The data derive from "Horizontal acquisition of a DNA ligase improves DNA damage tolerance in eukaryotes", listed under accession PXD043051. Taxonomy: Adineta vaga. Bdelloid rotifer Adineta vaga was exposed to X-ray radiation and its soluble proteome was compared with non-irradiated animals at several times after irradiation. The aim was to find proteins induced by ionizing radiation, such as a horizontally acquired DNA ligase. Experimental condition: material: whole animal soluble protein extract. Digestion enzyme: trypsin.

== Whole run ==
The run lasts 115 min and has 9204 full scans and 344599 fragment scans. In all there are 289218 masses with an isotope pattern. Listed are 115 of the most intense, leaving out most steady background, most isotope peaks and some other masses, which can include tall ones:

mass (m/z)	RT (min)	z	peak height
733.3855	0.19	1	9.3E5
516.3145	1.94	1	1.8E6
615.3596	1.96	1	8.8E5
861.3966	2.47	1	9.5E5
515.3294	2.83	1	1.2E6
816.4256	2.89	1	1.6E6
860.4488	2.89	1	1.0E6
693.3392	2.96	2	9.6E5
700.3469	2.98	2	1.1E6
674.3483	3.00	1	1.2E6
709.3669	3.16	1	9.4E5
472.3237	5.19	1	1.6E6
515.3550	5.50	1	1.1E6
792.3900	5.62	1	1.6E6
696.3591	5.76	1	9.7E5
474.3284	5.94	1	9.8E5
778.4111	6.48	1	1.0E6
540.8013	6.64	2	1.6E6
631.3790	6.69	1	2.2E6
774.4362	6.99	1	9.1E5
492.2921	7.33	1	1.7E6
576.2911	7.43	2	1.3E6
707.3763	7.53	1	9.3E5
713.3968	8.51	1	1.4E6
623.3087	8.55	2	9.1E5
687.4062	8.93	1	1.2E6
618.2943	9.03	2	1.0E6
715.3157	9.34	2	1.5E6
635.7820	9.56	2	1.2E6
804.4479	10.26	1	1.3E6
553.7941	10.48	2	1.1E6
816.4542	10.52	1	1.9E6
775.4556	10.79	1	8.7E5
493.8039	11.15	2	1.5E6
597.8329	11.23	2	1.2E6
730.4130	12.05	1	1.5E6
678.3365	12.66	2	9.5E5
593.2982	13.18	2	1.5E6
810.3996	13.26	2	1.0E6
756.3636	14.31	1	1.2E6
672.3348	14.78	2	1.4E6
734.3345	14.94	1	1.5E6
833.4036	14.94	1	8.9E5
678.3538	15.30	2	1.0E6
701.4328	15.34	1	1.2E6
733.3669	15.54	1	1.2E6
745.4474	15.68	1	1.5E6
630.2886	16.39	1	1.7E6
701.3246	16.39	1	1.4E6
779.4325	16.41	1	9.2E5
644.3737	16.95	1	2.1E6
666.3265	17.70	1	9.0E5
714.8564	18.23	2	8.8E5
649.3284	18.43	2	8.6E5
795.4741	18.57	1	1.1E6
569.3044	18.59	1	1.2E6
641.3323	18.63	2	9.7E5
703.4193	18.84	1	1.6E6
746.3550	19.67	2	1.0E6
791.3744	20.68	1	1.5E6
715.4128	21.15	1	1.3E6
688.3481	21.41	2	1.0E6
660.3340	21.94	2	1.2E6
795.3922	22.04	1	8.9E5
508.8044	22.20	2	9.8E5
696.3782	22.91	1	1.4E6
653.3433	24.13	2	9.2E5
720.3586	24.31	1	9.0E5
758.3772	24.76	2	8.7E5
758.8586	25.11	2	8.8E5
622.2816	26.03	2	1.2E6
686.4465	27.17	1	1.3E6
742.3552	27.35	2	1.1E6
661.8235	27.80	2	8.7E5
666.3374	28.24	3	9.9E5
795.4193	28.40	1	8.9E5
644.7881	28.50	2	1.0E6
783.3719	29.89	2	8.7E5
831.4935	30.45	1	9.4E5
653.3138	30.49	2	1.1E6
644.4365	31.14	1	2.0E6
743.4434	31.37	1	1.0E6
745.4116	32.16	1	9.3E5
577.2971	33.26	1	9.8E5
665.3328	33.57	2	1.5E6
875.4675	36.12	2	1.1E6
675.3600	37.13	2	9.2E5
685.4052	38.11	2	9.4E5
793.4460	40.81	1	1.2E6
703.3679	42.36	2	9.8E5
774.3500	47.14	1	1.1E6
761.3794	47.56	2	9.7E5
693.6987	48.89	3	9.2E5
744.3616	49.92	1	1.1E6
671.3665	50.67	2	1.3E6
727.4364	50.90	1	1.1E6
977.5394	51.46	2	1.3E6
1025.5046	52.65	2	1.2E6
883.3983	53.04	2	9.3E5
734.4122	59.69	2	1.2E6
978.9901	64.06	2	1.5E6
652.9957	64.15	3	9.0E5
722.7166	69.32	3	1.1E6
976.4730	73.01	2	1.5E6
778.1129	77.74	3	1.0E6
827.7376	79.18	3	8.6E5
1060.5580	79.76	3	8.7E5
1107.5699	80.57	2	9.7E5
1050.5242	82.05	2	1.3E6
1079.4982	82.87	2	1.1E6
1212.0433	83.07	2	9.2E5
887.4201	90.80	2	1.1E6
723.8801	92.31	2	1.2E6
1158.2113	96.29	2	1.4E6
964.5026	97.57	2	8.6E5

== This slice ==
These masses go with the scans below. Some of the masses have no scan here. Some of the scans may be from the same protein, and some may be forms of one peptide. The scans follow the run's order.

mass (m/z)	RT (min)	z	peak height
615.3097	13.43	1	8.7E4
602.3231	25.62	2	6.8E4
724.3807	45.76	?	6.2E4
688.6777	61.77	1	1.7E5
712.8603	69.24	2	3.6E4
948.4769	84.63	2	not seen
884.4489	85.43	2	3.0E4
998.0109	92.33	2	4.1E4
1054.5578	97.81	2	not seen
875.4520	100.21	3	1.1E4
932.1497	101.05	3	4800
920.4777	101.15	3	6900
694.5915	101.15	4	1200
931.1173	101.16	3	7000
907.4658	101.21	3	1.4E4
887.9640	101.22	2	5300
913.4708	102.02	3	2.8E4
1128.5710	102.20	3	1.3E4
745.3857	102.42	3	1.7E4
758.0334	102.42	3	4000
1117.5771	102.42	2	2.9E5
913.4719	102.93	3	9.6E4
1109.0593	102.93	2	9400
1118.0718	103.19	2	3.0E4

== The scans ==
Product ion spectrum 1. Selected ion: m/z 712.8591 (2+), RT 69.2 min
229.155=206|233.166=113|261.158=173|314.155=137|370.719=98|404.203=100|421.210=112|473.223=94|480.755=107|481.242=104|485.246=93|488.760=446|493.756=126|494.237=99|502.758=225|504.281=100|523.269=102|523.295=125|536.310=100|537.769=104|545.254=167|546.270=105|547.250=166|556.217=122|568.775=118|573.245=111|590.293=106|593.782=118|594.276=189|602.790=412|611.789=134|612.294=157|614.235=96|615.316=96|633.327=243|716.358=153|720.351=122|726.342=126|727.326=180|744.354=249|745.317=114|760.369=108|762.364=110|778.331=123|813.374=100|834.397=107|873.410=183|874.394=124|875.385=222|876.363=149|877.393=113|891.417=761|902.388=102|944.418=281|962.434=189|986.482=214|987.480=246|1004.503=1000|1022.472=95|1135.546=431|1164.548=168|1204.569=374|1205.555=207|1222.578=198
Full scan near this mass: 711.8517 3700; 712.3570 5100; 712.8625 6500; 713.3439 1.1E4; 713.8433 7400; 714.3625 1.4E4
Peptide: LFDKESNGLMSLA
P(correct): 99%
Protein: Myosin alkali light chain (B3G3X5, Adineta vaga)
Fragment annotation: 233.166 is a2+; 261.158 is b2+; 421.210 is y4+; 493.756 is b9-H2O++; 494.237 is b9-NH3++; 502.758 is b9++; 504.281 is b4+; 602.790 is b11-H2O++; 611.789 is b11++; 612.294 is b11++ M+1; 615.316 is b5-H2O+; 633.327 is b5+; 720.351 is b6+; 834.397 is b7+; 873.410 is b8-H2O+; 874.394 is b8-NH3+; 891.417 is b8+; 986.482 is b9-H2O+; 987.480 is b9-NH3+; 1004.503 is b9+; 1135.546 is b10+; 1164.548 is y11+; 1204.569 is b11-H2O+; 1205.555 is b11-NH3+; 1222.578 is b11+

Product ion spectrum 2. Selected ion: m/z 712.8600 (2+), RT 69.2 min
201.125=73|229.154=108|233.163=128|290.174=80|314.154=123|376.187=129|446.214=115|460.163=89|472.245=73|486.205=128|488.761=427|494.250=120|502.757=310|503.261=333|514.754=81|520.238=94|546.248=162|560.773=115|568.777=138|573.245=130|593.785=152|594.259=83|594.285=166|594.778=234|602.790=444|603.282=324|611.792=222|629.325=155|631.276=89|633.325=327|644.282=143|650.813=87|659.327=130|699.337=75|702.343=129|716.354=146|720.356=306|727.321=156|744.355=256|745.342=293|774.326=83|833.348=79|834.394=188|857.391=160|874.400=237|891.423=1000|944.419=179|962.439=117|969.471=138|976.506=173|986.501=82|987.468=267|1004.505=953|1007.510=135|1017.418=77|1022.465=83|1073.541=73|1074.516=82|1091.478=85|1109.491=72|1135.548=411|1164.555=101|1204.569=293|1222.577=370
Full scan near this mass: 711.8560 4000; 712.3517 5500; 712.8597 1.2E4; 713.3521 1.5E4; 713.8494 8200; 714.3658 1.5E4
Same precursor as scan 1 and at about the same time. The peaks in common include scan 1's b7+, b8+, b9+, b9++, b10+, b11+, b11++ and y11+.
Peptide: LFDKESNGLMSLA
P(correct): 99%
Protein: Myosin alkali light chain (B3G3X5, Adineta vaga)
Fragment annotation: 201.125 is int. SL; 233.163 is a2+; 290.174 is y3+; 376.187 is b3+; 446.214 is b8++; 502.757 is b9++; 503.261 is b9++ M+1; 520.238 is int. FDKE; 602.790 is b11-H2O++; 603.282 is b11-NH3++; 611.792 is b11++; 633.325 is b5+; 659.327 is b12-H2O++; 702.343 is b6-H2O+; 720.356 is b6+; 834.394 is b7+; 874.400 is b8-NH3+; 891.423 is b8+; 976.506 is a9+; 986.501 is b9-H2O+; 1004.505 is b9+; 1135.548 is b10+; 1164.555 is y11+; 1204.569 is b11-H2O+; 1222.577 is b11+

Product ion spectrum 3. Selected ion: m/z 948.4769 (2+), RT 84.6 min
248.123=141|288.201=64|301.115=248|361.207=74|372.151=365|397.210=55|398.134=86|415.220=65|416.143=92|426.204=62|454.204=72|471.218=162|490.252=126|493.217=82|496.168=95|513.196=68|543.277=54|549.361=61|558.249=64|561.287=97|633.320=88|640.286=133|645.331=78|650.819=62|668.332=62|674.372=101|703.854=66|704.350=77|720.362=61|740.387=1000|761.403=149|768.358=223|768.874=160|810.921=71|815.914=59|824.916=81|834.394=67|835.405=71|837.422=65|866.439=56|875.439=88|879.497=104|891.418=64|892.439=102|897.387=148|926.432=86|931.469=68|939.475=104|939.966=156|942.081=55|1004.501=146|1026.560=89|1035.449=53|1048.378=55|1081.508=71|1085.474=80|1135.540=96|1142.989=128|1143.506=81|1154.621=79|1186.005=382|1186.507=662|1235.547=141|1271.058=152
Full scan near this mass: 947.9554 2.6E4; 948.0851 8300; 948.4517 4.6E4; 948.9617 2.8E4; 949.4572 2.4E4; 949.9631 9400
Against scan 2, the neutral mass is about 471.23 Da heavier. Recurring here: scan 2's b5+, b6+, b7+, b8+, b9+ and b10+. Moved by the same mass: that scan's y3+ to 761.403 (y7+ here).
Peptide: LFDKESNGLMSLAELTQ
P(correct): 99%
Protein: Myosin alkali light chain (B3G3X5, Adineta vaga)
Fragment annotation: 248.123 is y2+; 361.207 is y3+; 415.220 is int. AELT; 490.252 is y4+; 543.277 is y5-H2O+; 561.287 is y5+; 633.320 is b5+; 668.332 is b12++; 674.372 is y6+; 703.854 is b13++; 704.350 is b13++ M+1; 720.362 is b6+; 761.403 is y7+; 815.914 is b15-H2O++; 824.916 is b15++; 834.394 is b7+; 835.405 is b7+ M+1; 866.439 is b16-H2O++; 875.439 is b16++; 891.418 is b8+; 892.439 is y8+; 939.475 is parent-H2O++; 939.966 is parent-NH3++; 1004.501 is b9+; 1135.540 is b10+

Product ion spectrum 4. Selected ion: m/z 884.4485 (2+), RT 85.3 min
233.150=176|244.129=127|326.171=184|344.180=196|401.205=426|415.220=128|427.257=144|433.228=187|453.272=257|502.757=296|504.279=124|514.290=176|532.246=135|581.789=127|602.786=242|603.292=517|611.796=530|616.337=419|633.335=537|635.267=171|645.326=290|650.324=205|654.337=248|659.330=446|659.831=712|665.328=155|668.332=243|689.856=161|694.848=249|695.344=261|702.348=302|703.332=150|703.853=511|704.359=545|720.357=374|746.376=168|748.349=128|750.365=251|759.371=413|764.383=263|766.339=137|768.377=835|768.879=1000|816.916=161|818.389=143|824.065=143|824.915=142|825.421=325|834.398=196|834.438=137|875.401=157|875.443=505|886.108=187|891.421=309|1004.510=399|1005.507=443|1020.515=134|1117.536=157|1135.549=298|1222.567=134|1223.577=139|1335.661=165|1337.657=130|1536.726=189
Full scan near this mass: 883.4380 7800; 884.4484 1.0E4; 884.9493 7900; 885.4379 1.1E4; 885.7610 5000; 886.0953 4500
Against scan 3, the neutral mass is about 128.06 Da lighter. The peaks in common include scan 3's b6+, b7+, b8+, b9+, b10+, b12++, b13++ and b15++. Shifted by that mass: that scan's y3+ to 233.150 (y2+ here), y5+ to 433.228 (y4+ here), y8+ to 764.383 (y7+ here).
Peptide: LFDKESNGLMSLAELT
P(correct): 99%
Protein: Myosin alkali light chain (B3G3X5, Adineta vaga)
Fragment annotation: 233.150 is y2+; 244.129 is int. DK; 344.180 is y3-H2O+; 401.205 is int. SLAE; 415.220 is y4-H2O+; 427.257 is int. LAEL; 433.228 is y4+; 502.757 is b9++; 504.279 is b4+; 602.786 is b11-H2O++; 611.796 is b11++; 633.335 is b5+; 659.330 is b12-H2O++; 659.831 is b12-NH3++; 668.332 is b12++; 694.848 is b13-H2O++; 695.344 is b13-NH3++; 702.348 is b6-H2O+; 703.332 is b6-NH3+; 703.853 is b13++; 704.359 is b13++ M+1; 720.357 is b6+; 746.376 is y7-H2O+; 759.371 is b14-H2O++; 764.383 is y7+; 768.377 is b14++; 768.879 is b14++ M+1; 824.915 is b15++; 834.398 is b7+; 875.443 is parent-H2O++; 891.421 is b8+; 1004.510 is b9+; 1005.507 is b9+ M+1; 1117.536 is b10-H2O+; 1135.549 is b10+; 1222.567 is b11+; 1223.577 is b11+ M+1; 1335.661 is b12+

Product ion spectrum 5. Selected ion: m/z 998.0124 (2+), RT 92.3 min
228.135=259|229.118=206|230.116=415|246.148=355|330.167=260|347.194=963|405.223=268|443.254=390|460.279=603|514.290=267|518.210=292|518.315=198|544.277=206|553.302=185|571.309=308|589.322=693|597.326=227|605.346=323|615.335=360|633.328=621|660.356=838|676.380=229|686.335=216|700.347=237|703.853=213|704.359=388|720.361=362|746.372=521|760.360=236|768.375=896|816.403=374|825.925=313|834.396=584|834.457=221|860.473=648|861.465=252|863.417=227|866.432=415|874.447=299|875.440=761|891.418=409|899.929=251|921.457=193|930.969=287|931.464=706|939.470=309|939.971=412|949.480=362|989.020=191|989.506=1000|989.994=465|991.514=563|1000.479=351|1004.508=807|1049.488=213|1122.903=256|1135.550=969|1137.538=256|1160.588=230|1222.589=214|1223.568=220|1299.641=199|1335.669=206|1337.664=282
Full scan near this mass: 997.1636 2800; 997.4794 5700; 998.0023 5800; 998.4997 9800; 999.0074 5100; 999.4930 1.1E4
Relative to scan 3, this peptide measures about 99.07 Da heavier. The peaks in common include that scan's b5+, b6+, b7+, b8+, b9+, b10+, b13++ and b16++. Moved by the same mass: that scan's y2+ to 347.194 (y3+ here), y3+ to 460.279 (y4+ here), y4+ to 589.322 (y5+ here), y5+ to 660.356 (y6+ here), y7+ to 860.473 (y8+ here).
Peptide: LFDKESNGLMSLAELTQV
P(correct): 99%
Protein: Myosin alkali light chain (B3G3X5, Adineta vaga)
Fragment annotation: 228.135 is y2-H2O+; 229.118 is y2-NH3+; 230.116 is int. TQ; 246.148 is y2+; 330.167 is y3-NH3+; 347.194 is y3+; 443.254 is y4-NH3+; 460.279 is y4+; 571.309 is y5-H2O+; 589.322 is y5+; 633.328 is b5+; 660.356 is y6+; 703.853 is b13++; 720.361 is b6+; 768.375 is b14++; 816.403 is b7-H2O+; 834.396 is b7+; 860.473 is y8+; 866.432 is b16-H2O++; 875.440 is b16++; 891.418 is b8+; 930.969 is b17-NH3++; 939.470 is b17++; 939.971 is b17++ M+1; 989.020 is parent-H2O++; 989.506 is parent-NH3++; 991.514 is y9+; 1004.508 is b9+; 1135.550 is b10+; 1222.589 is b11+; 1335.669 is b12+

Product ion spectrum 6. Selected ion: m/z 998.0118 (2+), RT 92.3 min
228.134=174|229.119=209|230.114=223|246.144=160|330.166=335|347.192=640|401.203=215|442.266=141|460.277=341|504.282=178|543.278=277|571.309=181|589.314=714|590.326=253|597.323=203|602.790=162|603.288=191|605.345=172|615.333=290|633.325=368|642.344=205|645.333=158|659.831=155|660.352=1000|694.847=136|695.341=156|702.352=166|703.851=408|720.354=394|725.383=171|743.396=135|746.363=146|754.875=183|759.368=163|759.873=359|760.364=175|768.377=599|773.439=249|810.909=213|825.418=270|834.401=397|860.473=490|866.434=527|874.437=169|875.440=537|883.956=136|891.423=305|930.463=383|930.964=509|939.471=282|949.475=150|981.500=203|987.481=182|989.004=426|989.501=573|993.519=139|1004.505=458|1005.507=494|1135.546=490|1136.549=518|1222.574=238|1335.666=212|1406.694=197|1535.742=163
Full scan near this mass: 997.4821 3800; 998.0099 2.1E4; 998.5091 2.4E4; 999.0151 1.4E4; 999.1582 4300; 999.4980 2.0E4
Same precursor as scan 5 and at about the same time. Shared peaks include that scan's b16++, b17++, y2+, y3+, y4+, y5+, y6+ and y8+.
Peptide: LFDKESNGLMSLAELTQV
P(correct): 99%
Protein: Myosin alkali light chain (B3G3X5, Adineta vaga)
Fragment annotation: 228.134 is y2-H2O+; 229.119 is y2-NH3+; 230.114 is int. TQ; 246.144 is y2+; 330.166 is y3-NH3+; 347.192 is y3+; 401.203 is int. SLAE; 442.266 is y4-H2O+; 460.277 is y4+; 504.282 is b4+; 571.309 is y5-H2O+; 589.314 is y5+; 602.790 is b11-H2O++; 603.288 is b11-NH3++; 633.325 is b5+; 642.344 is y6-H2O+; 660.352 is y6+; 694.847 is b13-H2O++; 695.341 is b13-NH3++; 702.352 is b6-H2O+; 703.851 is b13++; 720.354 is b6+; 759.368 is b14-H2O++; 768.377 is b14++; 773.439 is y7+; 834.401 is b7+; 860.473 is y8+; 866.434 is b16-H2O++; 875.440 is b16++; 891.423 is b8+; 930.463 is b17-H2O++; 930.964 is b17-NH3++; 939.471 is b17++; 987.481 is b9-NH3+; 989.004 is parent-H2O++; 989.501 is parent-NH3++; 1004.505 is b9+; 1005.507 is b9+ M+1; 1135.546 is b10+; 1136.549 is b10+ M+1; 1222.574 is b11+; 1335.666 is b12+; 1406.694 is b13+; 1535.742 is b14+

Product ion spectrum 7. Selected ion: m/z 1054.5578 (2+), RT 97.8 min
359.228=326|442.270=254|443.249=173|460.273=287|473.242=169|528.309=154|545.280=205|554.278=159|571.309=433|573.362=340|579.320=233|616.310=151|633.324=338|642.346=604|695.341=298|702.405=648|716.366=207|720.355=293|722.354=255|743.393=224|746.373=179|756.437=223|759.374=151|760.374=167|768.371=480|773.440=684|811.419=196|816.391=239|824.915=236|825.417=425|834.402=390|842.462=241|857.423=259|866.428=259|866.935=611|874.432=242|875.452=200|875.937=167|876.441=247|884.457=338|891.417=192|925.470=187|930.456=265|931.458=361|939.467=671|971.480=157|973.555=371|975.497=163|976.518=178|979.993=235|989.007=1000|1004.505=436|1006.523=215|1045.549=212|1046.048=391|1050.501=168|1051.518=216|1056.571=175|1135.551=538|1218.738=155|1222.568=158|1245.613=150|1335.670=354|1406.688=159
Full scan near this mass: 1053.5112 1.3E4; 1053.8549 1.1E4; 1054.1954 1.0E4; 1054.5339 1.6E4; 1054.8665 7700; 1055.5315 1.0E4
Relative to scan 5, the neutral mass is about 113.09 Da heavier. Recurring here: scan 5's b8+, b9+, b10+, b11+, b12+, b14++, b16++ and b17++. Moved by the same mass: scan 5's y2+ to 359.228 (y3+ here), y3+ to 460.273 (y4+ here), y4+ to 573.362 (y5+ here), y5+ to 702.405 (y6+ here), y6+ to 773.440 (y7+ here).
Peptide: LFDKESNGLMSLAELTQVL
P(correct): 99%
Protein: Myosin alkali light chain (B3G3X5, Adineta vaga)
Fragment annotation: 359.228 is y3+; 442.270 is y4-H2O+; 443.249 is y4-NH3+; 460.273 is y4+; 573.362 is y5+; 616.310 is b5-NH3+; 633.324 is b5+; 695.341 is b13-NH3++; 702.405 is y6+; 720.355 is b6+; 759.374 is b14-H2O++; 768.371 is b14++; 773.440 is y7+; 816.391 is b7-H2O+; 824.915 is b15++; 825.417 is b15++ M+1; 834.402 is b7+; 866.428 is b16-H2O++; 866.935 is b16-NH3++; 875.452 is b16++; 891.417 is b8+; 930.456 is b17-H2O++; 939.467 is b17++; 973.555 is y9+; 979.993 is b18-H2O++; 989.007 is b18++; 1004.505 is b9+; 1045.549 is parent-H2O++; 1046.048 is parent-NH3++; 1135.551 is b10+; 1222.568 is b11+; 1335.670 is b12+; 1406.688 is b13+

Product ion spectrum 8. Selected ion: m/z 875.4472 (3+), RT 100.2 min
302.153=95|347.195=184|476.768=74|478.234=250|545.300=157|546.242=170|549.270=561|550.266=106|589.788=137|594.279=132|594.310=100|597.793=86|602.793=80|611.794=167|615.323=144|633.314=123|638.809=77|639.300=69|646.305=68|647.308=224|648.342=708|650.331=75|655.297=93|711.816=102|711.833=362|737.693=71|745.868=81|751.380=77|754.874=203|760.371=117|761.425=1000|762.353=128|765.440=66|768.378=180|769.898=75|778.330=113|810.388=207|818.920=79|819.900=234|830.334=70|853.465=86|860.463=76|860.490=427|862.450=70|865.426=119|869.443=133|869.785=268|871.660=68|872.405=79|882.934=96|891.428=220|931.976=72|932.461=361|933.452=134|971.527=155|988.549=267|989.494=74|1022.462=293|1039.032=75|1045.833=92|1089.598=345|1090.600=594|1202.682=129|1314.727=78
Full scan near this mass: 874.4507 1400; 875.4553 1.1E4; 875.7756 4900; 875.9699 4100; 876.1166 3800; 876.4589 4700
Peptide: FDKESNGLMSLAELTQVLVAMAEK
P(correct): 99%
Protein: Myosin alkali light chain (B3G3X5, Adineta vaga)
Fragment annotation: 302.153 is int. GLM; 347.195 is y3+; 478.234 is y4+; 545.300 is y10++; 546.242 is b10-H2O++; 549.270 is y5+; 602.793 is b11-H2O++; 611.794 is b11++; 647.308 is b12++; 648.342 is y6+; 711.833 is b13++; 761.425 is y7+; 768.378 is b14++; 778.330 is b7+; 810.388 is b15-NH3++; 860.490 is y8+; 869.443 is parent-H2O+++; 869.785 is parent-NH3+++; 882.934 is b16++; 891.428 is b8+; 932.461 is b17++; 971.527 is y9-NH3+; 988.549 is y9+; 1022.462 is b9+; 1089.598 is y10+; 1202.682 is y11+

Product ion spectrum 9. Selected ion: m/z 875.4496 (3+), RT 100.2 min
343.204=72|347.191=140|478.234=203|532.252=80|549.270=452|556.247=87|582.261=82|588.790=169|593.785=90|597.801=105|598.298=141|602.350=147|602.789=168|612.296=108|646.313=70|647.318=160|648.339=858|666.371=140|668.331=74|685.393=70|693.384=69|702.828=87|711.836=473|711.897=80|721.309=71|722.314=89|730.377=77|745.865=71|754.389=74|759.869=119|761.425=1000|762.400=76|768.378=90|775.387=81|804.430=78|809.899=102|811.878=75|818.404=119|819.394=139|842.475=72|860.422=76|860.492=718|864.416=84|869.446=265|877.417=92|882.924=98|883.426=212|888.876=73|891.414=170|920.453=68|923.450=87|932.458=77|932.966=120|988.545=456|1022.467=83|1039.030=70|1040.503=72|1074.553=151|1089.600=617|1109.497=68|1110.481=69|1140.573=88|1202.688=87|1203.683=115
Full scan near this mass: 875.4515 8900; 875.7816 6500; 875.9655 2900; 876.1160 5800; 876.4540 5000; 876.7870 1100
The same precursor as scan 8 and at about the same time. Shared peaks include that scan's y4+, y5+, y6+, y7+, y8+, y9+, y10+ and y11+.
Peptide: FDKESNGLMSLAELTQVLVAMAEK
P(correct): 99%
Protein: Myosin alkali light chain (B3G3X5, Adineta vaga)
Fragment annotation: 347.191 is y3+; 478.234 is y4+; 532.252 is y5-NH3+; 549.270 is y5+; 602.789 is b11-H2O++; 647.318 is b12++; 648.339 is y6+; 666.371 is y12++; 693.384 is y13-NH3++; 702.828 is b13-H2O++; 711.836 is b13++; 721.309 is b6+; 759.869 is b14-NH3++; 761.425 is y7+; 768.378 is b14++; 809.899 is b15-H2O++; 842.475 is y8-H2O+; 860.492 is y8+; 869.446 is parent-H2O+++; 882.924 is b16++; 891.414 is b8+; 923.450 is b17-H2O++; 932.458 is b17++; 932.966 is b17++ M+1; 988.545 is y9+; 1022.467 is b9+; 1089.600 is y10+; 1109.497 is b10+; 1202.688 is y11+; 1203.683 is y11+ M+1

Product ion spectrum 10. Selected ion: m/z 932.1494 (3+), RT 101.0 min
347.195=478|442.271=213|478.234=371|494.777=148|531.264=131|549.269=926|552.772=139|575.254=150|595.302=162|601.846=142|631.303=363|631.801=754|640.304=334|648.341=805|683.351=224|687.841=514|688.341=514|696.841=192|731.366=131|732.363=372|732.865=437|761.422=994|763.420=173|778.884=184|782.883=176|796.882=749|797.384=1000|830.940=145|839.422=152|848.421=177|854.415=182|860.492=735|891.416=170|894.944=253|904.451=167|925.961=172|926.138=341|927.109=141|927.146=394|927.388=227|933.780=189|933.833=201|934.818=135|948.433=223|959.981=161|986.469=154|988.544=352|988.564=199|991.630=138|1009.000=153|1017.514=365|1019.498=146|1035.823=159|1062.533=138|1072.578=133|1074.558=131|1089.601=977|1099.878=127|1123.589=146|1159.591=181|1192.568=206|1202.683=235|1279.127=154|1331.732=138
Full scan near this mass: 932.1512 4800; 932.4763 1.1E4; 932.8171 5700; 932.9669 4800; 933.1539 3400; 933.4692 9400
Compared with scan 9, the neutral mass is about 170.10 Da heavier. The peaks in common include that scan's y4+, y5+, y6+, y7+, y8+, y9+, y10+ and y11+. Shifted by that mass, divided by the ion's charge: that scan's b6+ to 891.416 (b7+ here), b9+ to 1192.568 (b10+ here), b12++ to 732.363 (b13++ here), b13++ to 796.882 (b14++ here), b17++ to 1017.514 (b18++ here).
Peptide: LFDK[+57.0215]ESNGLMSLAELTQVLVAMAEK
P(correct): 60%
Also possible: another sequence or form (40%)
Protein: Myosin alkali light chain (B3G3X5, Adineta vaga), if the peptide is right
Fragment annotation: 347.195 is y3+; 478.234 is y4+; 494.777 is y9++; 531.264 is b9++; 549.269 is y5+; 601.846 is y11++; 631.303 is y6-NH3+; 631.801 is b11-NH3++; 640.304 is b11++; 648.341 is y6+; 687.841 is b12-H2O++; 688.341 is b12-NH3++; 696.841 is b12++; 732.363 is b13++; 732.865 is b13++ M+1; 761.422 is y7+; 796.882 is b14++; 797.384 is b14++ M+1; 860.492 is y8+; 891.416 is b7+; 894.944 is b16-H2O++; 926.138 is parent-H2O+++; 948.433 is b8+; 988.544 is y9+; 1009.000 is b18-NH3++; 1017.514 is b18++; 1072.578 is y10-NH3+; 1089.601 is y10+; 1123.589 is b20++; 1192.568 is b10+; 1202.683 is y11+; 1331.732 is y12+

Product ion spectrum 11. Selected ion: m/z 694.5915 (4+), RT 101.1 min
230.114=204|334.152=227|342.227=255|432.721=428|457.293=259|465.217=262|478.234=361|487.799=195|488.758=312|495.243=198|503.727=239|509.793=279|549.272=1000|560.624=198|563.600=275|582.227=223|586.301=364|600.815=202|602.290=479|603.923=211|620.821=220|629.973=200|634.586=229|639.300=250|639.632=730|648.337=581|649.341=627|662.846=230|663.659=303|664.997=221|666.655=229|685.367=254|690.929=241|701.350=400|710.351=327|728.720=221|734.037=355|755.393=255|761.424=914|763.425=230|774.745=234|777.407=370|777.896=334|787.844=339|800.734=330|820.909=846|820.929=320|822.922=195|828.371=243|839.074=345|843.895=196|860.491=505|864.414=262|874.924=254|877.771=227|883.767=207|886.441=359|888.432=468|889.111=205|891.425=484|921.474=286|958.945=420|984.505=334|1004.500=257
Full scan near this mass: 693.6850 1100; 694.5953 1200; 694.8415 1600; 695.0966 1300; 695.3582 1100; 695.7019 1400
Against scan 9, the neutral mass is about 151.01 Da heavier. Shared peaks include scan 9's y4+, y5+, y6+, y7+ and y8+. Moved by the same mass, divided by the ion's charge: scan 9's b14++ to 843.895 (b15++ here).
Peptide: LFDKESNGLMSLAELTQVLVAMAEK with a calcium ion in place of two protons (+37.947 Da) (unlocalised)
P(correct): 90%
Protein: Myosin alkali light chain (B3G3X5, Adineta vaga)
Fragment annotation: 478.234 is y4+; 549.272 is y5+; 648.337 is y6+; 761.424 is y7+; 777.407 is y14++; 800.734 is y22+++; 820.909 is y15++; 839.074 is y23+++; 843.895 is b15++; 860.491 is y8+; 886.441 is y16++; 891.425 is b8+; 1004.500 is b9+

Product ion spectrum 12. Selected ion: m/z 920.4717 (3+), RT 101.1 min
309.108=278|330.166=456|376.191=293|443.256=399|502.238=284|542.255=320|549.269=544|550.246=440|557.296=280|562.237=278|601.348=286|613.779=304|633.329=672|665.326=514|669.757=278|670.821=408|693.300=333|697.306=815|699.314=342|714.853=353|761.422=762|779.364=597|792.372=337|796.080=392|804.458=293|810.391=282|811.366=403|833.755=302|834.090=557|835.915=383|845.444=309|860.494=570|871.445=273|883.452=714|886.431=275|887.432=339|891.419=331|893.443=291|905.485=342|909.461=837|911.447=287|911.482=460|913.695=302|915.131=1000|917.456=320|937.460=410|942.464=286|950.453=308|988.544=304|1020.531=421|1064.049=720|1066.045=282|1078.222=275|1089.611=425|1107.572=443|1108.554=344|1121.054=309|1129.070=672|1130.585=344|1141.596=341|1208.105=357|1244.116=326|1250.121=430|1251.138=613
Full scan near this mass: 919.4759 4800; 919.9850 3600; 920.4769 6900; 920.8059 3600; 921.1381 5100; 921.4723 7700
Compared with scan 11, this peptide measures about 15.94 Da lighter. Recurring here: that scan's b8+, y5+, y7+ and y8+. Shifted by that mass, divided by the ion's charge: scan 11's b15++ to 835.915, y23+++ to 833.755.
Peptide: LFDKESNGLMSLAELTQVLVAMAEK plus a sodium ion in place of a proton (+21.982 Da), site not determined
P(correct): 90%
Protein: Myosin alkali light chain (B3G3X5, Adineta vaga)
Fragment annotation: 330.166 is y3-NH3+; 376.191 is b3+; 549.269 is y5+; 633.329 is b5+; 761.422 is y7+; 779.364 is b14++; 833.755 is y23+++; 834.090 is y23+++ M+1; 835.915 is b15++; 860.494 is y8+; 886.431 is b16++; 891.419 is b8+; 950.453 is b17++; 988.544 is y9+; 1020.531 is y19++; 1064.049 is y20++; 1089.611 is y10+; 1141.596 is b21++; 1250.121 is y23++

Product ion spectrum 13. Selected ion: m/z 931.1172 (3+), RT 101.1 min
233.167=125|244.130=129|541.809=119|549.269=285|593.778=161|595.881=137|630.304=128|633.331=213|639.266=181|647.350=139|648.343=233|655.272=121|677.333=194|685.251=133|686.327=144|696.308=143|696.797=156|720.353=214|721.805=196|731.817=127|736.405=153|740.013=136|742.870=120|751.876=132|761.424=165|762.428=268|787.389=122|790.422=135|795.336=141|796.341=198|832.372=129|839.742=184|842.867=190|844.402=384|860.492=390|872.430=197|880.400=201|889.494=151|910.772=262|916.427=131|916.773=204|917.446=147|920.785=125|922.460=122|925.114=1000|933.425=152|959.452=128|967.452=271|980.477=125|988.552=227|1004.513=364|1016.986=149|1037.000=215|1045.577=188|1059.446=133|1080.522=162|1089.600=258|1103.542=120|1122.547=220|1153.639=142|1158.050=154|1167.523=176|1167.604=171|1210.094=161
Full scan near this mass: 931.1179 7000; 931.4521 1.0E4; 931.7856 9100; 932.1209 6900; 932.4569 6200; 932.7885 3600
Peptide: LFDKESNGLM[+15.9949]SLAELTQVLVAMAEK and a calcium ion in place of two protons (+37.947 Da), position not fixed by the fragments
P(correct): 40%
Also possible: another sequence or form (60%)
Protein: Myosin alkali light chain (B3G3X5, Adineta vaga), if the peptide is right
Fragment annotation: 233.167 is a2+; 244.130 is b4-NH3++; 549.269 is y5+; 633.331 is b5+; 648.343 is y6+; 720.353 is b6+; 761.424 is y7+; 795.336 is b14++; 842.867 is b15-H2O++; 844.402 is y23+++; 860.492 is y8+; 925.114 is parent-H2O+++; 988.552 is y9+; 1004.513 is b9+; 1089.600 is y10+

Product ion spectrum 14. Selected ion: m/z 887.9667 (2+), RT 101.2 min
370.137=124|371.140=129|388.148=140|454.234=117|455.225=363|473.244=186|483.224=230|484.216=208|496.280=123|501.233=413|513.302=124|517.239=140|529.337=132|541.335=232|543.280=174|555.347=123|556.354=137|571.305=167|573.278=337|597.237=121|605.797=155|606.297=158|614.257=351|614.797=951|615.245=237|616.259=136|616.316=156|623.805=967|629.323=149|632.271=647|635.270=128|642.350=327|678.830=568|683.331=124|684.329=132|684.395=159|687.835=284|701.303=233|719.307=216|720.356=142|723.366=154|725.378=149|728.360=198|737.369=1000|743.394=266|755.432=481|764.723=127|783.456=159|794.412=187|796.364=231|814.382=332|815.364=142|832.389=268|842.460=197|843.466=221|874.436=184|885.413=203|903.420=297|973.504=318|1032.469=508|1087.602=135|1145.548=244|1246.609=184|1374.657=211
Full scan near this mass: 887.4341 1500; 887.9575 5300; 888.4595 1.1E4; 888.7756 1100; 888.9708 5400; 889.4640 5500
Peptide: ESNGLMSLAELTQVLVA
P(correct): 99%
Protein: Myosin alkali light chain (B3G3X5, Adineta vaga)
Fragment annotation: 370.137 is b4-H2O+; 388.148 is b4+; 483.224 is b5-H2O+; 501.233 is b5+; 529.337 is y5+; 614.257 is b6-H2O+; 615.245 is b6-NH3+; 632.271 is b6+; 701.303 is b7-H2O+; 719.307 is b7+; 814.382 is b8-H2O+; 815.364 is b8-NH3+; 832.389 is b8+; 885.413 is b9-H2O+; 903.420 is b9+; 1032.469 is b10+; 1145.548 is b11+; 1246.609 is b12+; 1374.657 is b13+

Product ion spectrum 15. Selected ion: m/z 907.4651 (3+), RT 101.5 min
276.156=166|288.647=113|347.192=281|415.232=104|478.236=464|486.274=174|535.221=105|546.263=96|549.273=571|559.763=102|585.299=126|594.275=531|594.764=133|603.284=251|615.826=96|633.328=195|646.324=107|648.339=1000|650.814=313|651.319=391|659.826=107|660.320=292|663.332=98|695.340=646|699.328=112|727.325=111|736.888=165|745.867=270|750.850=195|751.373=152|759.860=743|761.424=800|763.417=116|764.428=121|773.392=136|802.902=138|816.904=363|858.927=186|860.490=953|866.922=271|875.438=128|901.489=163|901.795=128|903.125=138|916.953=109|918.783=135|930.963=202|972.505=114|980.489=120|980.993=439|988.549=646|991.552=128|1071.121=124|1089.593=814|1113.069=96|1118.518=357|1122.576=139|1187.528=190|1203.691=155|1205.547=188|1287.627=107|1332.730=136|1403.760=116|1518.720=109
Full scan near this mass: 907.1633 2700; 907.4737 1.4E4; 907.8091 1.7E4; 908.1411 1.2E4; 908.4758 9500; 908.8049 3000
Compared with scan 12, the neutral mass is about 39.02 Da lighter. Recurring here: scan 12's b5+, y5+, y7+, y8+, y9+ and y10+. Shifted by that mass, divided by the ion's charge: scan 12's b14++ to 759.860, b16++ to 866.922, b17++ to 930.963.
Peptide: LFDKESN[-17.0265]GLMSLAELTQVLVAMAEK
P(correct): 70%
Also possible: another sequence or form (30%)
Protein: Myosin alkali light chain (B3G3X5, Adineta vaga), if the peptide is right
Fragment annotation: 276.156 is y2+; 347.192 is y3+; 478.236 is y4+; 486.274 is b4-H2O+; 549.273 is y5+; 559.763 is b10++; 594.275 is b11-H2O++; 594.764 is b11-NH3++; 603.284 is b11++; 633.328 is b5+; 648.339 is y6+; 650.814 is b12-H2O++; 651.319 is b12-H2O++ M+1; 659.826 is b12++; 695.340 is b13++; 750.850 is b14-H2O++; 759.860 is b14++; 761.424 is y7+; 860.490 is y8+; 866.922 is b16++; 901.795 is parent-NH3+++; 930.963 is b17++; 980.489 is b18++; 988.549 is y9+; 1089.593 is y10+; 1113.069 is b21-H2O++; 1118.518 is b10+; 1187.528 is b11-H2O+; 1205.547 is b11+; 1287.627 is b24++; 1518.720 is b14+

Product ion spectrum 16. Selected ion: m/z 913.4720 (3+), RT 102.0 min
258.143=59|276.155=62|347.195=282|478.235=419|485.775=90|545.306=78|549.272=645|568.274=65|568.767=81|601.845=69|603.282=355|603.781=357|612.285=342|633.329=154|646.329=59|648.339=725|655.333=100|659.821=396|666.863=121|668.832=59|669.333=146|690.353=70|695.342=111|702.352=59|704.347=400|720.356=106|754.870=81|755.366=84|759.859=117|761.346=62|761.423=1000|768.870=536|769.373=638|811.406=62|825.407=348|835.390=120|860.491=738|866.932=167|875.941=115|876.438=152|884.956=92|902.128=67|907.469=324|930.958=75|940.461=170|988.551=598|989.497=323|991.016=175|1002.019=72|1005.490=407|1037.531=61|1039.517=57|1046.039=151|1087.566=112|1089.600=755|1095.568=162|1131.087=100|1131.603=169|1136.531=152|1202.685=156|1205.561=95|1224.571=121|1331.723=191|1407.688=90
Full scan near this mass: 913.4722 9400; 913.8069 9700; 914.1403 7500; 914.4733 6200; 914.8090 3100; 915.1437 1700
Against scan 12, the neutral mass is about 21.00 Da lighter. Recurring here: scan 12's b5+, y5+, y7+, y8+, y9+ and y10+. Shifted by that mass, divided by the ion's charge: that scan's b14++ to 768.870, b15++ to 825.407, b16++ to 875.941, b21++ to 1131.087.
Peptide: LFDKESN[+0.9840]GLMSLAELTQVLVAMAEK
P(correct): 98%
Protein: Myosin alkali light chain (B3G3X5, Adineta vaga)
Fragment annotation: 258.143 is y2-H2O+; 276.155 is y2+; 347.195 is y3+; 478.235 is y4+; 485.775 is y9-H2O++; 545.306 is y10++; 549.272 is y5+; 568.767 is b10++; 601.845 is y11++; 603.282 is b11-H2O++; 603.781 is b11-H2O++ M+1; 612.285 is b11++; 633.329 is b5+; 648.339 is y6+; 659.821 is b12-H2O++; 668.832 is b12++; 695.342 is b13-H2O++; 702.352 is b6-H2O+; 704.347 is b13++; 720.356 is b6+; 759.859 is b14-H2O++; 761.423 is y7+; 768.870 is b14++; 769.373 is b14++ M+1; 825.407 is b15++; 835.390 is b7+; 860.491 is y8+; 866.932 is b16-H2O++; 875.941 is b16++; 876.438 is b16++ M+1; 907.469 is parent-H2O+++; 930.958 is b17-H2O++; 988.551 is y9+; 989.497 is b18++; 1005.490 is b9+; 1037.531 is b19-NH3++; 1046.039 is b19++; 1089.600 is y10+; 1095.568 is b20++; 1131.087 is b21++; 1136.531 is b10+; 1202.685 is y11+; 1205.561 is b11-H2O+; 1331.723 is y12+; 1407.688 is b13+

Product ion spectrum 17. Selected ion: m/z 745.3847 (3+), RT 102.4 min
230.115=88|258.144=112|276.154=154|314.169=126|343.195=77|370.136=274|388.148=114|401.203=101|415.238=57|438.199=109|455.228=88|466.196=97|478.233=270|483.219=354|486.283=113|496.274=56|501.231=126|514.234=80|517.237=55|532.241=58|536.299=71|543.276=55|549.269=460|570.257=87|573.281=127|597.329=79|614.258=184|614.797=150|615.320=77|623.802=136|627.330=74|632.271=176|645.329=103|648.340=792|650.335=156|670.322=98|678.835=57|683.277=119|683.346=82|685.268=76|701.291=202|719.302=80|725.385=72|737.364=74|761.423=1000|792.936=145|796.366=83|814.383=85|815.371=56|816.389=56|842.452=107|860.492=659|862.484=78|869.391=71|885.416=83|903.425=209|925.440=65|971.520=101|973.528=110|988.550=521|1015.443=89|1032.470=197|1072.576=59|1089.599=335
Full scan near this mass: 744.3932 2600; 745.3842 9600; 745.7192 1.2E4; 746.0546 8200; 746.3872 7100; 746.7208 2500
Against scan 8, this peptide measures about 390.19 Da lighter. The peaks in common include scan 8's y4+, y5+, y6+, y7+, y8+, y9+ and y10+. Moved by the same mass: scan 8's b7+ to 388.148 (b4+ here), b8+ to 501.231 (b5+ here), b9+ to 632.271 (b6+ here).
Peptide: ESNGLMSLAELTQVLVAMAEK
P(correct): 99%
Protein: Myosin alkali light chain (B3G3X5, Adineta vaga)
Fragment annotation: 230.115 is int. TQ; 258.144 is y2-H2O+; 276.154 is y2+; 314.169 is int. LAE; 343.195 is int. LTQ; 370.136 is b4-H2O+; 388.148 is b4+; 401.203 is int. SLAE; 415.238 is int. LVAM; 478.233 is y4+; 483.219 is b5-H2O+; 501.231 is b5+; 532.241 is y5-NH3+; 536.299 is y10-H2O++; 549.269 is y5+; 614.258 is b6-H2O+; 632.271 is b6+; 648.340 is y6+; 701.291 is b7-H2O+; 719.302 is b7+; 761.423 is y7+; 792.936 is y15-H2O++; 814.383 is b8-H2O+; 860.492 is y8+; 885.416 is b9-H2O+; 903.425 is b9+; 971.520 is y9-NH3+; 988.550 is y9+; 1015.443 is b10-NH3+; 1032.470 is b10+; 1072.576 is y10-NH3+; 1089.599 is y10+

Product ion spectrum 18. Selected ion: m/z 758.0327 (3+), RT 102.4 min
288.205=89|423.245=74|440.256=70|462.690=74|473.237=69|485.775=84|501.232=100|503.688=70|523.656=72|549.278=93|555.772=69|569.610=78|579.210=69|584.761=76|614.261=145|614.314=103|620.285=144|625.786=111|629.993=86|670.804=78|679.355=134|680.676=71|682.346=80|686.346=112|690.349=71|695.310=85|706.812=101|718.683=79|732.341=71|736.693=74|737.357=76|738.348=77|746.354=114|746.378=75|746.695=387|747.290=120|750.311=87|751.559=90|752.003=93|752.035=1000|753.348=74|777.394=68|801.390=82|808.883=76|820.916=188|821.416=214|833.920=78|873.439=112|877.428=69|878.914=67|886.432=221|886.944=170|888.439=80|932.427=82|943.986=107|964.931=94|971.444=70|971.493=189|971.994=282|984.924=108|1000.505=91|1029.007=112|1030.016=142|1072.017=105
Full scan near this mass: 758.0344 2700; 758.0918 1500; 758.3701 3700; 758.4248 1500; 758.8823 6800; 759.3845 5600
Peptide: ESNGLMSLAELTQVLVAMAEK + a calcium ion in place of two protons (+37.947 Da) (site open)
P(correct): 30%
Also possible: another sequence or form (70%)
Protein: Myosin alkali light chain (B3G3X5, Adineta vaga), if the peptide is right
Fragment annotation: 473.237 is a5+; 485.775 is y9-H2O++; 501.232 is b5+; 549.278 is y5+; 614.261 is b6-H2O+; 752.035 is parent-H2O+++; 777.394 is y14++; 820.916 is y15++; 821.416 is y15++ M+1; 877.428 is y16-H2O++; 886.432 is y16++; 971.493 is y18++; 971.994 is y18++ M+1; 1072.017 is y20++

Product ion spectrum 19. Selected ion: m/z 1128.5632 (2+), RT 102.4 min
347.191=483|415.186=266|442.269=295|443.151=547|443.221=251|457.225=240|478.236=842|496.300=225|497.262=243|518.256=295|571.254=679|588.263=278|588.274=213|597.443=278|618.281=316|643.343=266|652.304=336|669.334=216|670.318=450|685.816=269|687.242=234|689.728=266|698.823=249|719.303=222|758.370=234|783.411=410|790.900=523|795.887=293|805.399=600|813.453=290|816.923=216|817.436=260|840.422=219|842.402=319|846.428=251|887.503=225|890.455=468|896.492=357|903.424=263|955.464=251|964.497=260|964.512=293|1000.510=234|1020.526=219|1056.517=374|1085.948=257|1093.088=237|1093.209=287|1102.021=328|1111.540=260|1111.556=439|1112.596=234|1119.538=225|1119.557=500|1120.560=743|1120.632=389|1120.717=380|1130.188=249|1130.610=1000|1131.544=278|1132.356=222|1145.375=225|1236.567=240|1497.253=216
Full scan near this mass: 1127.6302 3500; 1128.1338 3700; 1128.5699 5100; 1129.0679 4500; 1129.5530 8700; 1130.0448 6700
Peptide: unknown

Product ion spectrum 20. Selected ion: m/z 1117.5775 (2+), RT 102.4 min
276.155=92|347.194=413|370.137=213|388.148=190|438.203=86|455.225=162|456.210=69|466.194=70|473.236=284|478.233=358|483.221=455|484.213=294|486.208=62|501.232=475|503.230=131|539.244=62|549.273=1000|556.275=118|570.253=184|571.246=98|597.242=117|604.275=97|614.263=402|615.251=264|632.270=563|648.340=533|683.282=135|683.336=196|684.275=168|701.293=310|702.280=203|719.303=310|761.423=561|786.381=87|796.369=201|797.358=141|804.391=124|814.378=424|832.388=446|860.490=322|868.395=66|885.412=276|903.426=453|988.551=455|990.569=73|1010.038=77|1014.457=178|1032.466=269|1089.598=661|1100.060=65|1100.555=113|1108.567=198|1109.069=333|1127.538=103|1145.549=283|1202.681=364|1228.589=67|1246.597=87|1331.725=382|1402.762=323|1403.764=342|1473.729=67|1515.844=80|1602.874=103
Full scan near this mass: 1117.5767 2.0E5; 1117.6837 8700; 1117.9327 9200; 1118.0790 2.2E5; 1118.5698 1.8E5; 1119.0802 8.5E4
Same neutral mass as scan 17, at another charge and at about the same time. Shared peaks include scan 17's y2+, y4+, y5+, y6+, y7+, y8+, y9+ and y10+.
Peptide: ESNGLMSLAELTQVLVAMAEK
P(correct): 99%
Protein: Myosin alkali light chain (B3G3X5, Adineta vaga)
Fragment annotation: 276.155 is y2+; 347.194 is y3+; 370.137 is b4-H2O+; 388.148 is b4+; 473.236 is a5+; 478.233 is y4+; 483.221 is b5-H2O+; 501.232 is b5+; 549.273 is y5+; 604.275 is a6+; 614.263 is b6-H2O+; 615.251 is b6-NH3+; 632.270 is b6+; 648.340 is y6+; 701.293 is b7-H2O+; 702.280 is b7-NH3+; 719.303 is b7+; 761.423 is y7+; 804.391 is a8+; 814.378 is b8-H2O+; 832.388 is b8+; 860.490 is y8+; 885.412 is b9-H2O+; 903.426 is b9+; 988.551 is y9+; 1014.457 is b10-H2O+; 1032.466 is b10+; 1089.598 is y10+; 1108.567 is parent-H2O++; 1109.069 is parent-NH3++; 1127.538 is b11-H2O+; 1145.549 is b11+; 1202.681 is y11+; 1228.589 is b12-H2O+; 1246.597 is b12+; 1331.725 is y12+; 1402.762 is y13+; 1403.764 is y13+ M+1; 1473.729 is b14+; 1515.844 is y14+; 1602.874 is y15+

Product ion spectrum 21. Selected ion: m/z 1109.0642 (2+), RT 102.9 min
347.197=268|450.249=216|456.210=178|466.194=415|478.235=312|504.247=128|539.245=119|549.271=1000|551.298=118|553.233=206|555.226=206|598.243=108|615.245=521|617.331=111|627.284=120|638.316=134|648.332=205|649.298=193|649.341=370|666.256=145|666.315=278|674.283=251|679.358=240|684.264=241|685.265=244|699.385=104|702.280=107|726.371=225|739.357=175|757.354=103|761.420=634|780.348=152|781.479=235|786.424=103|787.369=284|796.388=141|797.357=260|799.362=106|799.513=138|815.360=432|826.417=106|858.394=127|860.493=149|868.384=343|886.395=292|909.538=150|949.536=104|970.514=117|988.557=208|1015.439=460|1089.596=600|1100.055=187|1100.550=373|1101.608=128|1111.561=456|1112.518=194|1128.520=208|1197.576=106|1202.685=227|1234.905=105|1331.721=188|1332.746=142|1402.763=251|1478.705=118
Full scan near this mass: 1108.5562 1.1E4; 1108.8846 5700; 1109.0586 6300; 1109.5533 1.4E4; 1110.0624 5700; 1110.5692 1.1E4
Relative to scan 17, the neutral mass is about 17.02 Da lighter. Shared peaks include that scan's y4+, y5+, y6+, y7+, y8+, y9+ and y10+. Shifted by that mass: scan 17's b6+ to 615.245, b7+ to 702.280, b9+ to 886.395, b10+ to 1015.439.
Peptide: ESN[-17.0265]GLMSLAELTQVLVAMAEK
P(correct): 70%
Also possible: another sequence or form (30%)
Protein: Myosin alkali light chain (B3G3X5, Adineta vaga), if the peptide is right
Fragment annotation: 347.197 is y3+; 466.194 is b5-H2O+; 478.235 is y4+; 549.271 is y5+; 615.245 is b6+; 648.332 is y6+; 674.283 is a7+; 684.264 is b7-H2O+; 702.280 is b7+; 761.420 is y7+; 787.369 is a8+; 797.357 is b8-H2O+; 815.360 is b8+; 860.493 is y8+; 868.384 is b9-H2O+; 886.395 is b9+; 988.557 is y9+; 1015.439 is b10+; 1089.596 is y10+; 1100.055 is parent-H2O++; 1100.550 is parent-NH3++; 1128.520 is b11+; 1202.685 is y11+; 1331.721 is y12+; 1402.763 is y13+

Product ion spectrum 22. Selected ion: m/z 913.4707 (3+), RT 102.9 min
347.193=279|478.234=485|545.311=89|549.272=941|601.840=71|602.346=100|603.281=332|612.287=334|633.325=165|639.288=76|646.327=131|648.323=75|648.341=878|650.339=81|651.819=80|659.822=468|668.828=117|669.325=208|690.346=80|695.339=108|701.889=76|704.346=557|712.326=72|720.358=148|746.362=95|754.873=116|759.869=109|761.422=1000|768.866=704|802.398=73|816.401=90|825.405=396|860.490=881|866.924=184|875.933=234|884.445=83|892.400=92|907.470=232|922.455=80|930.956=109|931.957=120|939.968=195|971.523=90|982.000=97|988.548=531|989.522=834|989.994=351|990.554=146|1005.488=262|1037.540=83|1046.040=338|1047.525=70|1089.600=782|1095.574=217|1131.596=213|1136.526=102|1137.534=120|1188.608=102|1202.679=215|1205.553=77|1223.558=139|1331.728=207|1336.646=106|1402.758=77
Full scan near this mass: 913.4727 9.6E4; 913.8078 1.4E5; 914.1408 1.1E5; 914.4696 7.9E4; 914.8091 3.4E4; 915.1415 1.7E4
Same precursor as scan 16. The peaks in common include that scan's y7+, y8+, y9+, y10+, y10++, y11+, y11++ and y12+.
Peptide: LFDKESN[+0.9840]GLMSLAELTQVLVAMAEK
P(correct): 95%
Protein: Myosin alkali light chain (B3G3X5, Adineta vaga)
Fragment annotation: 347.193 is y3+; 478.234 is y4+; 545.311 is y10++; 549.272 is y5+; 601.840 is y11++; 602.346 is y11++ M+1; 603.281 is b11-H2O++; 612.287 is b11++; 633.325 is b5+; 648.341 is y6+; 659.822 is b12-H2O++; 668.828 is b12++; 695.339 is b13-H2O++; 701.889 is y13++; 704.346 is b13++; 720.358 is b6+; 759.869 is b14-H2O++; 761.422 is y7+; 768.866 is b14++; 816.401 is b15-H2O++; 825.405 is b15++; 860.490 is y8+; 866.924 is b16-H2O++; 875.933 is b16++; 892.400 is b8+; 907.470 is parent-H2O+++; 930.956 is b17-H2O++; 939.968 is b17++; 971.523 is y9-NH3+; 988.548 is y9+; 1005.488 is b9+; 1046.040 is b19++; 1089.600 is y10+; 1095.574 is b20++; 1136.526 is b10+; 1137.534 is b10+ M+1; 1202.679 is y11+; 1205.553 is b11-H2O+; 1223.558 is b11+; 1331.728 is y12+; 1336.646 is b12+; 1402.758 is y13+

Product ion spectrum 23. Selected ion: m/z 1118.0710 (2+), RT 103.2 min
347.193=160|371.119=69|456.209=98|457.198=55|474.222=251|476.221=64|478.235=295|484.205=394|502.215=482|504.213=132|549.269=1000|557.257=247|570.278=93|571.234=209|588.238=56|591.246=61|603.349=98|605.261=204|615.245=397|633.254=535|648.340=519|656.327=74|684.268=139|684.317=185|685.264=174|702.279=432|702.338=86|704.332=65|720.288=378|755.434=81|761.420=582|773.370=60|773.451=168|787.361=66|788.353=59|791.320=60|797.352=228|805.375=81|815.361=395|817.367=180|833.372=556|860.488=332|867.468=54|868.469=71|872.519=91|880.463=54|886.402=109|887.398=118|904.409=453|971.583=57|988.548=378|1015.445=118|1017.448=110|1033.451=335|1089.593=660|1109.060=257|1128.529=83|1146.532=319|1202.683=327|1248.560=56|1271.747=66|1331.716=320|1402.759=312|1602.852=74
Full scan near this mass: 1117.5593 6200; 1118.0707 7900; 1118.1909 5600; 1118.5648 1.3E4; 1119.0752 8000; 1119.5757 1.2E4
Compared with scan 20, this peptide measures about 0.99 Da heavier. Recurring here: scan 20's y6+, y7+, y8+, y9+, y10+, y11+, y12+ and y13+. Shifted by that mass: scan 20's b5+ to 502.215, b6+ to 633.254, b7+ to 720.288, b8+ to 833.372, b9+ to 904.409.
Peptide: ESN[+0.9840]GLMSLAELTQVLVAMAEK
P(correct): 95%
Protein: Myosin alkali light chain (B3G3X5, Adineta vaga)
Fragment annotation: 347.193 is y3+; 371.119 is b4-H2O+; 474.222 is a5+; 478.235 is y4+; 484.205 is b5-H2O+; 502.215 is b5+; 549.269 is y5+; 605.261 is a6+; 615.245 is b6-H2O+; 633.254 is b6+; 648.340 is y6+; 702.279 is b7-H2O+; 720.288 is b7+; 761.420 is y7+; 805.375 is a8+; 815.361 is b8-H2O+; 833.372 is b8+; 860.488 is y8+; 867.468 is y16++; 886.402 is b9-H2O+; 887.398 is b9-H2O+ M+1; 904.409 is b9+; 988.548 is y9+; 1015.445 is b10-H2O+; 1033.451 is b10+; 1089.593 is y10+; 1109.060 is parent-H2O++; 1128.529 is b11-H2O+; 1146.532 is b11+; 1202.683 is y11+; 1331.716 is y12+; 1402.759 is y13+

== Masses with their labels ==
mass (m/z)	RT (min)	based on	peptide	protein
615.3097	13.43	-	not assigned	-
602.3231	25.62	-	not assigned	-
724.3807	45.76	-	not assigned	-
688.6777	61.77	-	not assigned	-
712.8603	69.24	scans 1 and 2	LFDKESNGLMSLA	Myosin alkali light chain (B3G3X5)
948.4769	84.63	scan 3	LFDKESNGLMSLAELTQ	Myosin alkali light chain (B3G3X5)
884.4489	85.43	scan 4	LFDKESNGLMSLAELT	Myosin alkali light chain (B3G3X5)
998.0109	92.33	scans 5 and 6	LFDKESNGLMSLAELTQV	Myosin alkali light chain (B3G3X5)
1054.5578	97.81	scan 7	LFDKESNGLMSLAELTQVL	Myosin alkali light chain (B3G3X5)
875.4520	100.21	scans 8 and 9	FDKESNGLMSLAELTQVLVAMAEK	Myosin alkali light chain (B3G3X5)
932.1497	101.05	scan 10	LFDK[+57.0215]ESNGLMSLAELTQVLVAMAEK (uncertain)	Myosin alkali light chain (B3G3X5), if the peptide is right
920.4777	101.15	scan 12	LFDKESNGLMSLAELTQVLVAMAEK with a sodium ion in place of a proton (+21.982 Da) (unlocalised)	Myosin alkali light chain (B3G3X5)
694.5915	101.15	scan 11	LFDKESNGLMSLAELTQVLVAMAEK and a calcium ion in place of two protons (+37.947 Da), position not fixed by the fragments	Myosin alkali light chain (B3G3X5)
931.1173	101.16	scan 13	LFDKESNGLM[+15.9949]SLAELTQVLVAMAEK with a calcium ion in place of two protons (+37.947 Da) (unlocalised) (only a guess)	Myosin alkali light chain (B3G3X5), if the peptide is right
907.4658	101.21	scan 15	LFDKESN[-17.0265]GLMSLAELTQVLVAMAEK (uncertain)	Myosin alkali light chain (B3G3X5), if the peptide is right
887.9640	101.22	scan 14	ESNGLMSLAELTQVLVA	Myosin alkali light chain (B3G3X5)
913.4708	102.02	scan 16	LFDKESN[+0.9840]GLMSLAELTQVLVAMAEK	Myosin alkali light chain (B3G3X5)
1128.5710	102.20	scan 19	not assigned	-
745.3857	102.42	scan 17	ESNGLMSLAELTQVLVAMAEK	Myosin alkali light chain (B3G3X5)
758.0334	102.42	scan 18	ESNGLMSLAELTQVLVAMAEK with a calcium ion in place of two protons (+37.947 Da); the site is not settled (only a guess)	Myosin alkali light chain (B3G3X5), if the peptide is right
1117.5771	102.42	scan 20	ESNGLMSLAELTQVLVAMAEK	Myosin alkali light chain (B3G3X5)
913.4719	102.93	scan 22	LFDKESN[+0.9840]GLMSLAELTQVLVAMAEK	Myosin alkali light chain (B3G3X5)
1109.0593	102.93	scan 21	ESN[-17.0265]GLMSLAELTQVLVAMAEK (uncertain)	Myosin alkali light chain (B3G3X5), if the peptide is right
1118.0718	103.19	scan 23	ESN[+0.9840]GLMSLAELTQVLVAMAEK	Myosin alkali light chain (B3G3X5)

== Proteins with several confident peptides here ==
- Scans 1, 2, 3, 4, 5, 6, 7, 8, 9, 11, 12, 14, 16, 17, 20, 22 and 23: 9 peptides of Myosin alkali light chain (B3G3X5, Adineta vaga). These scans cover residues 94-118 of its 160 residues. Scans 10, 13, 15, 18 and 21 may belong here too.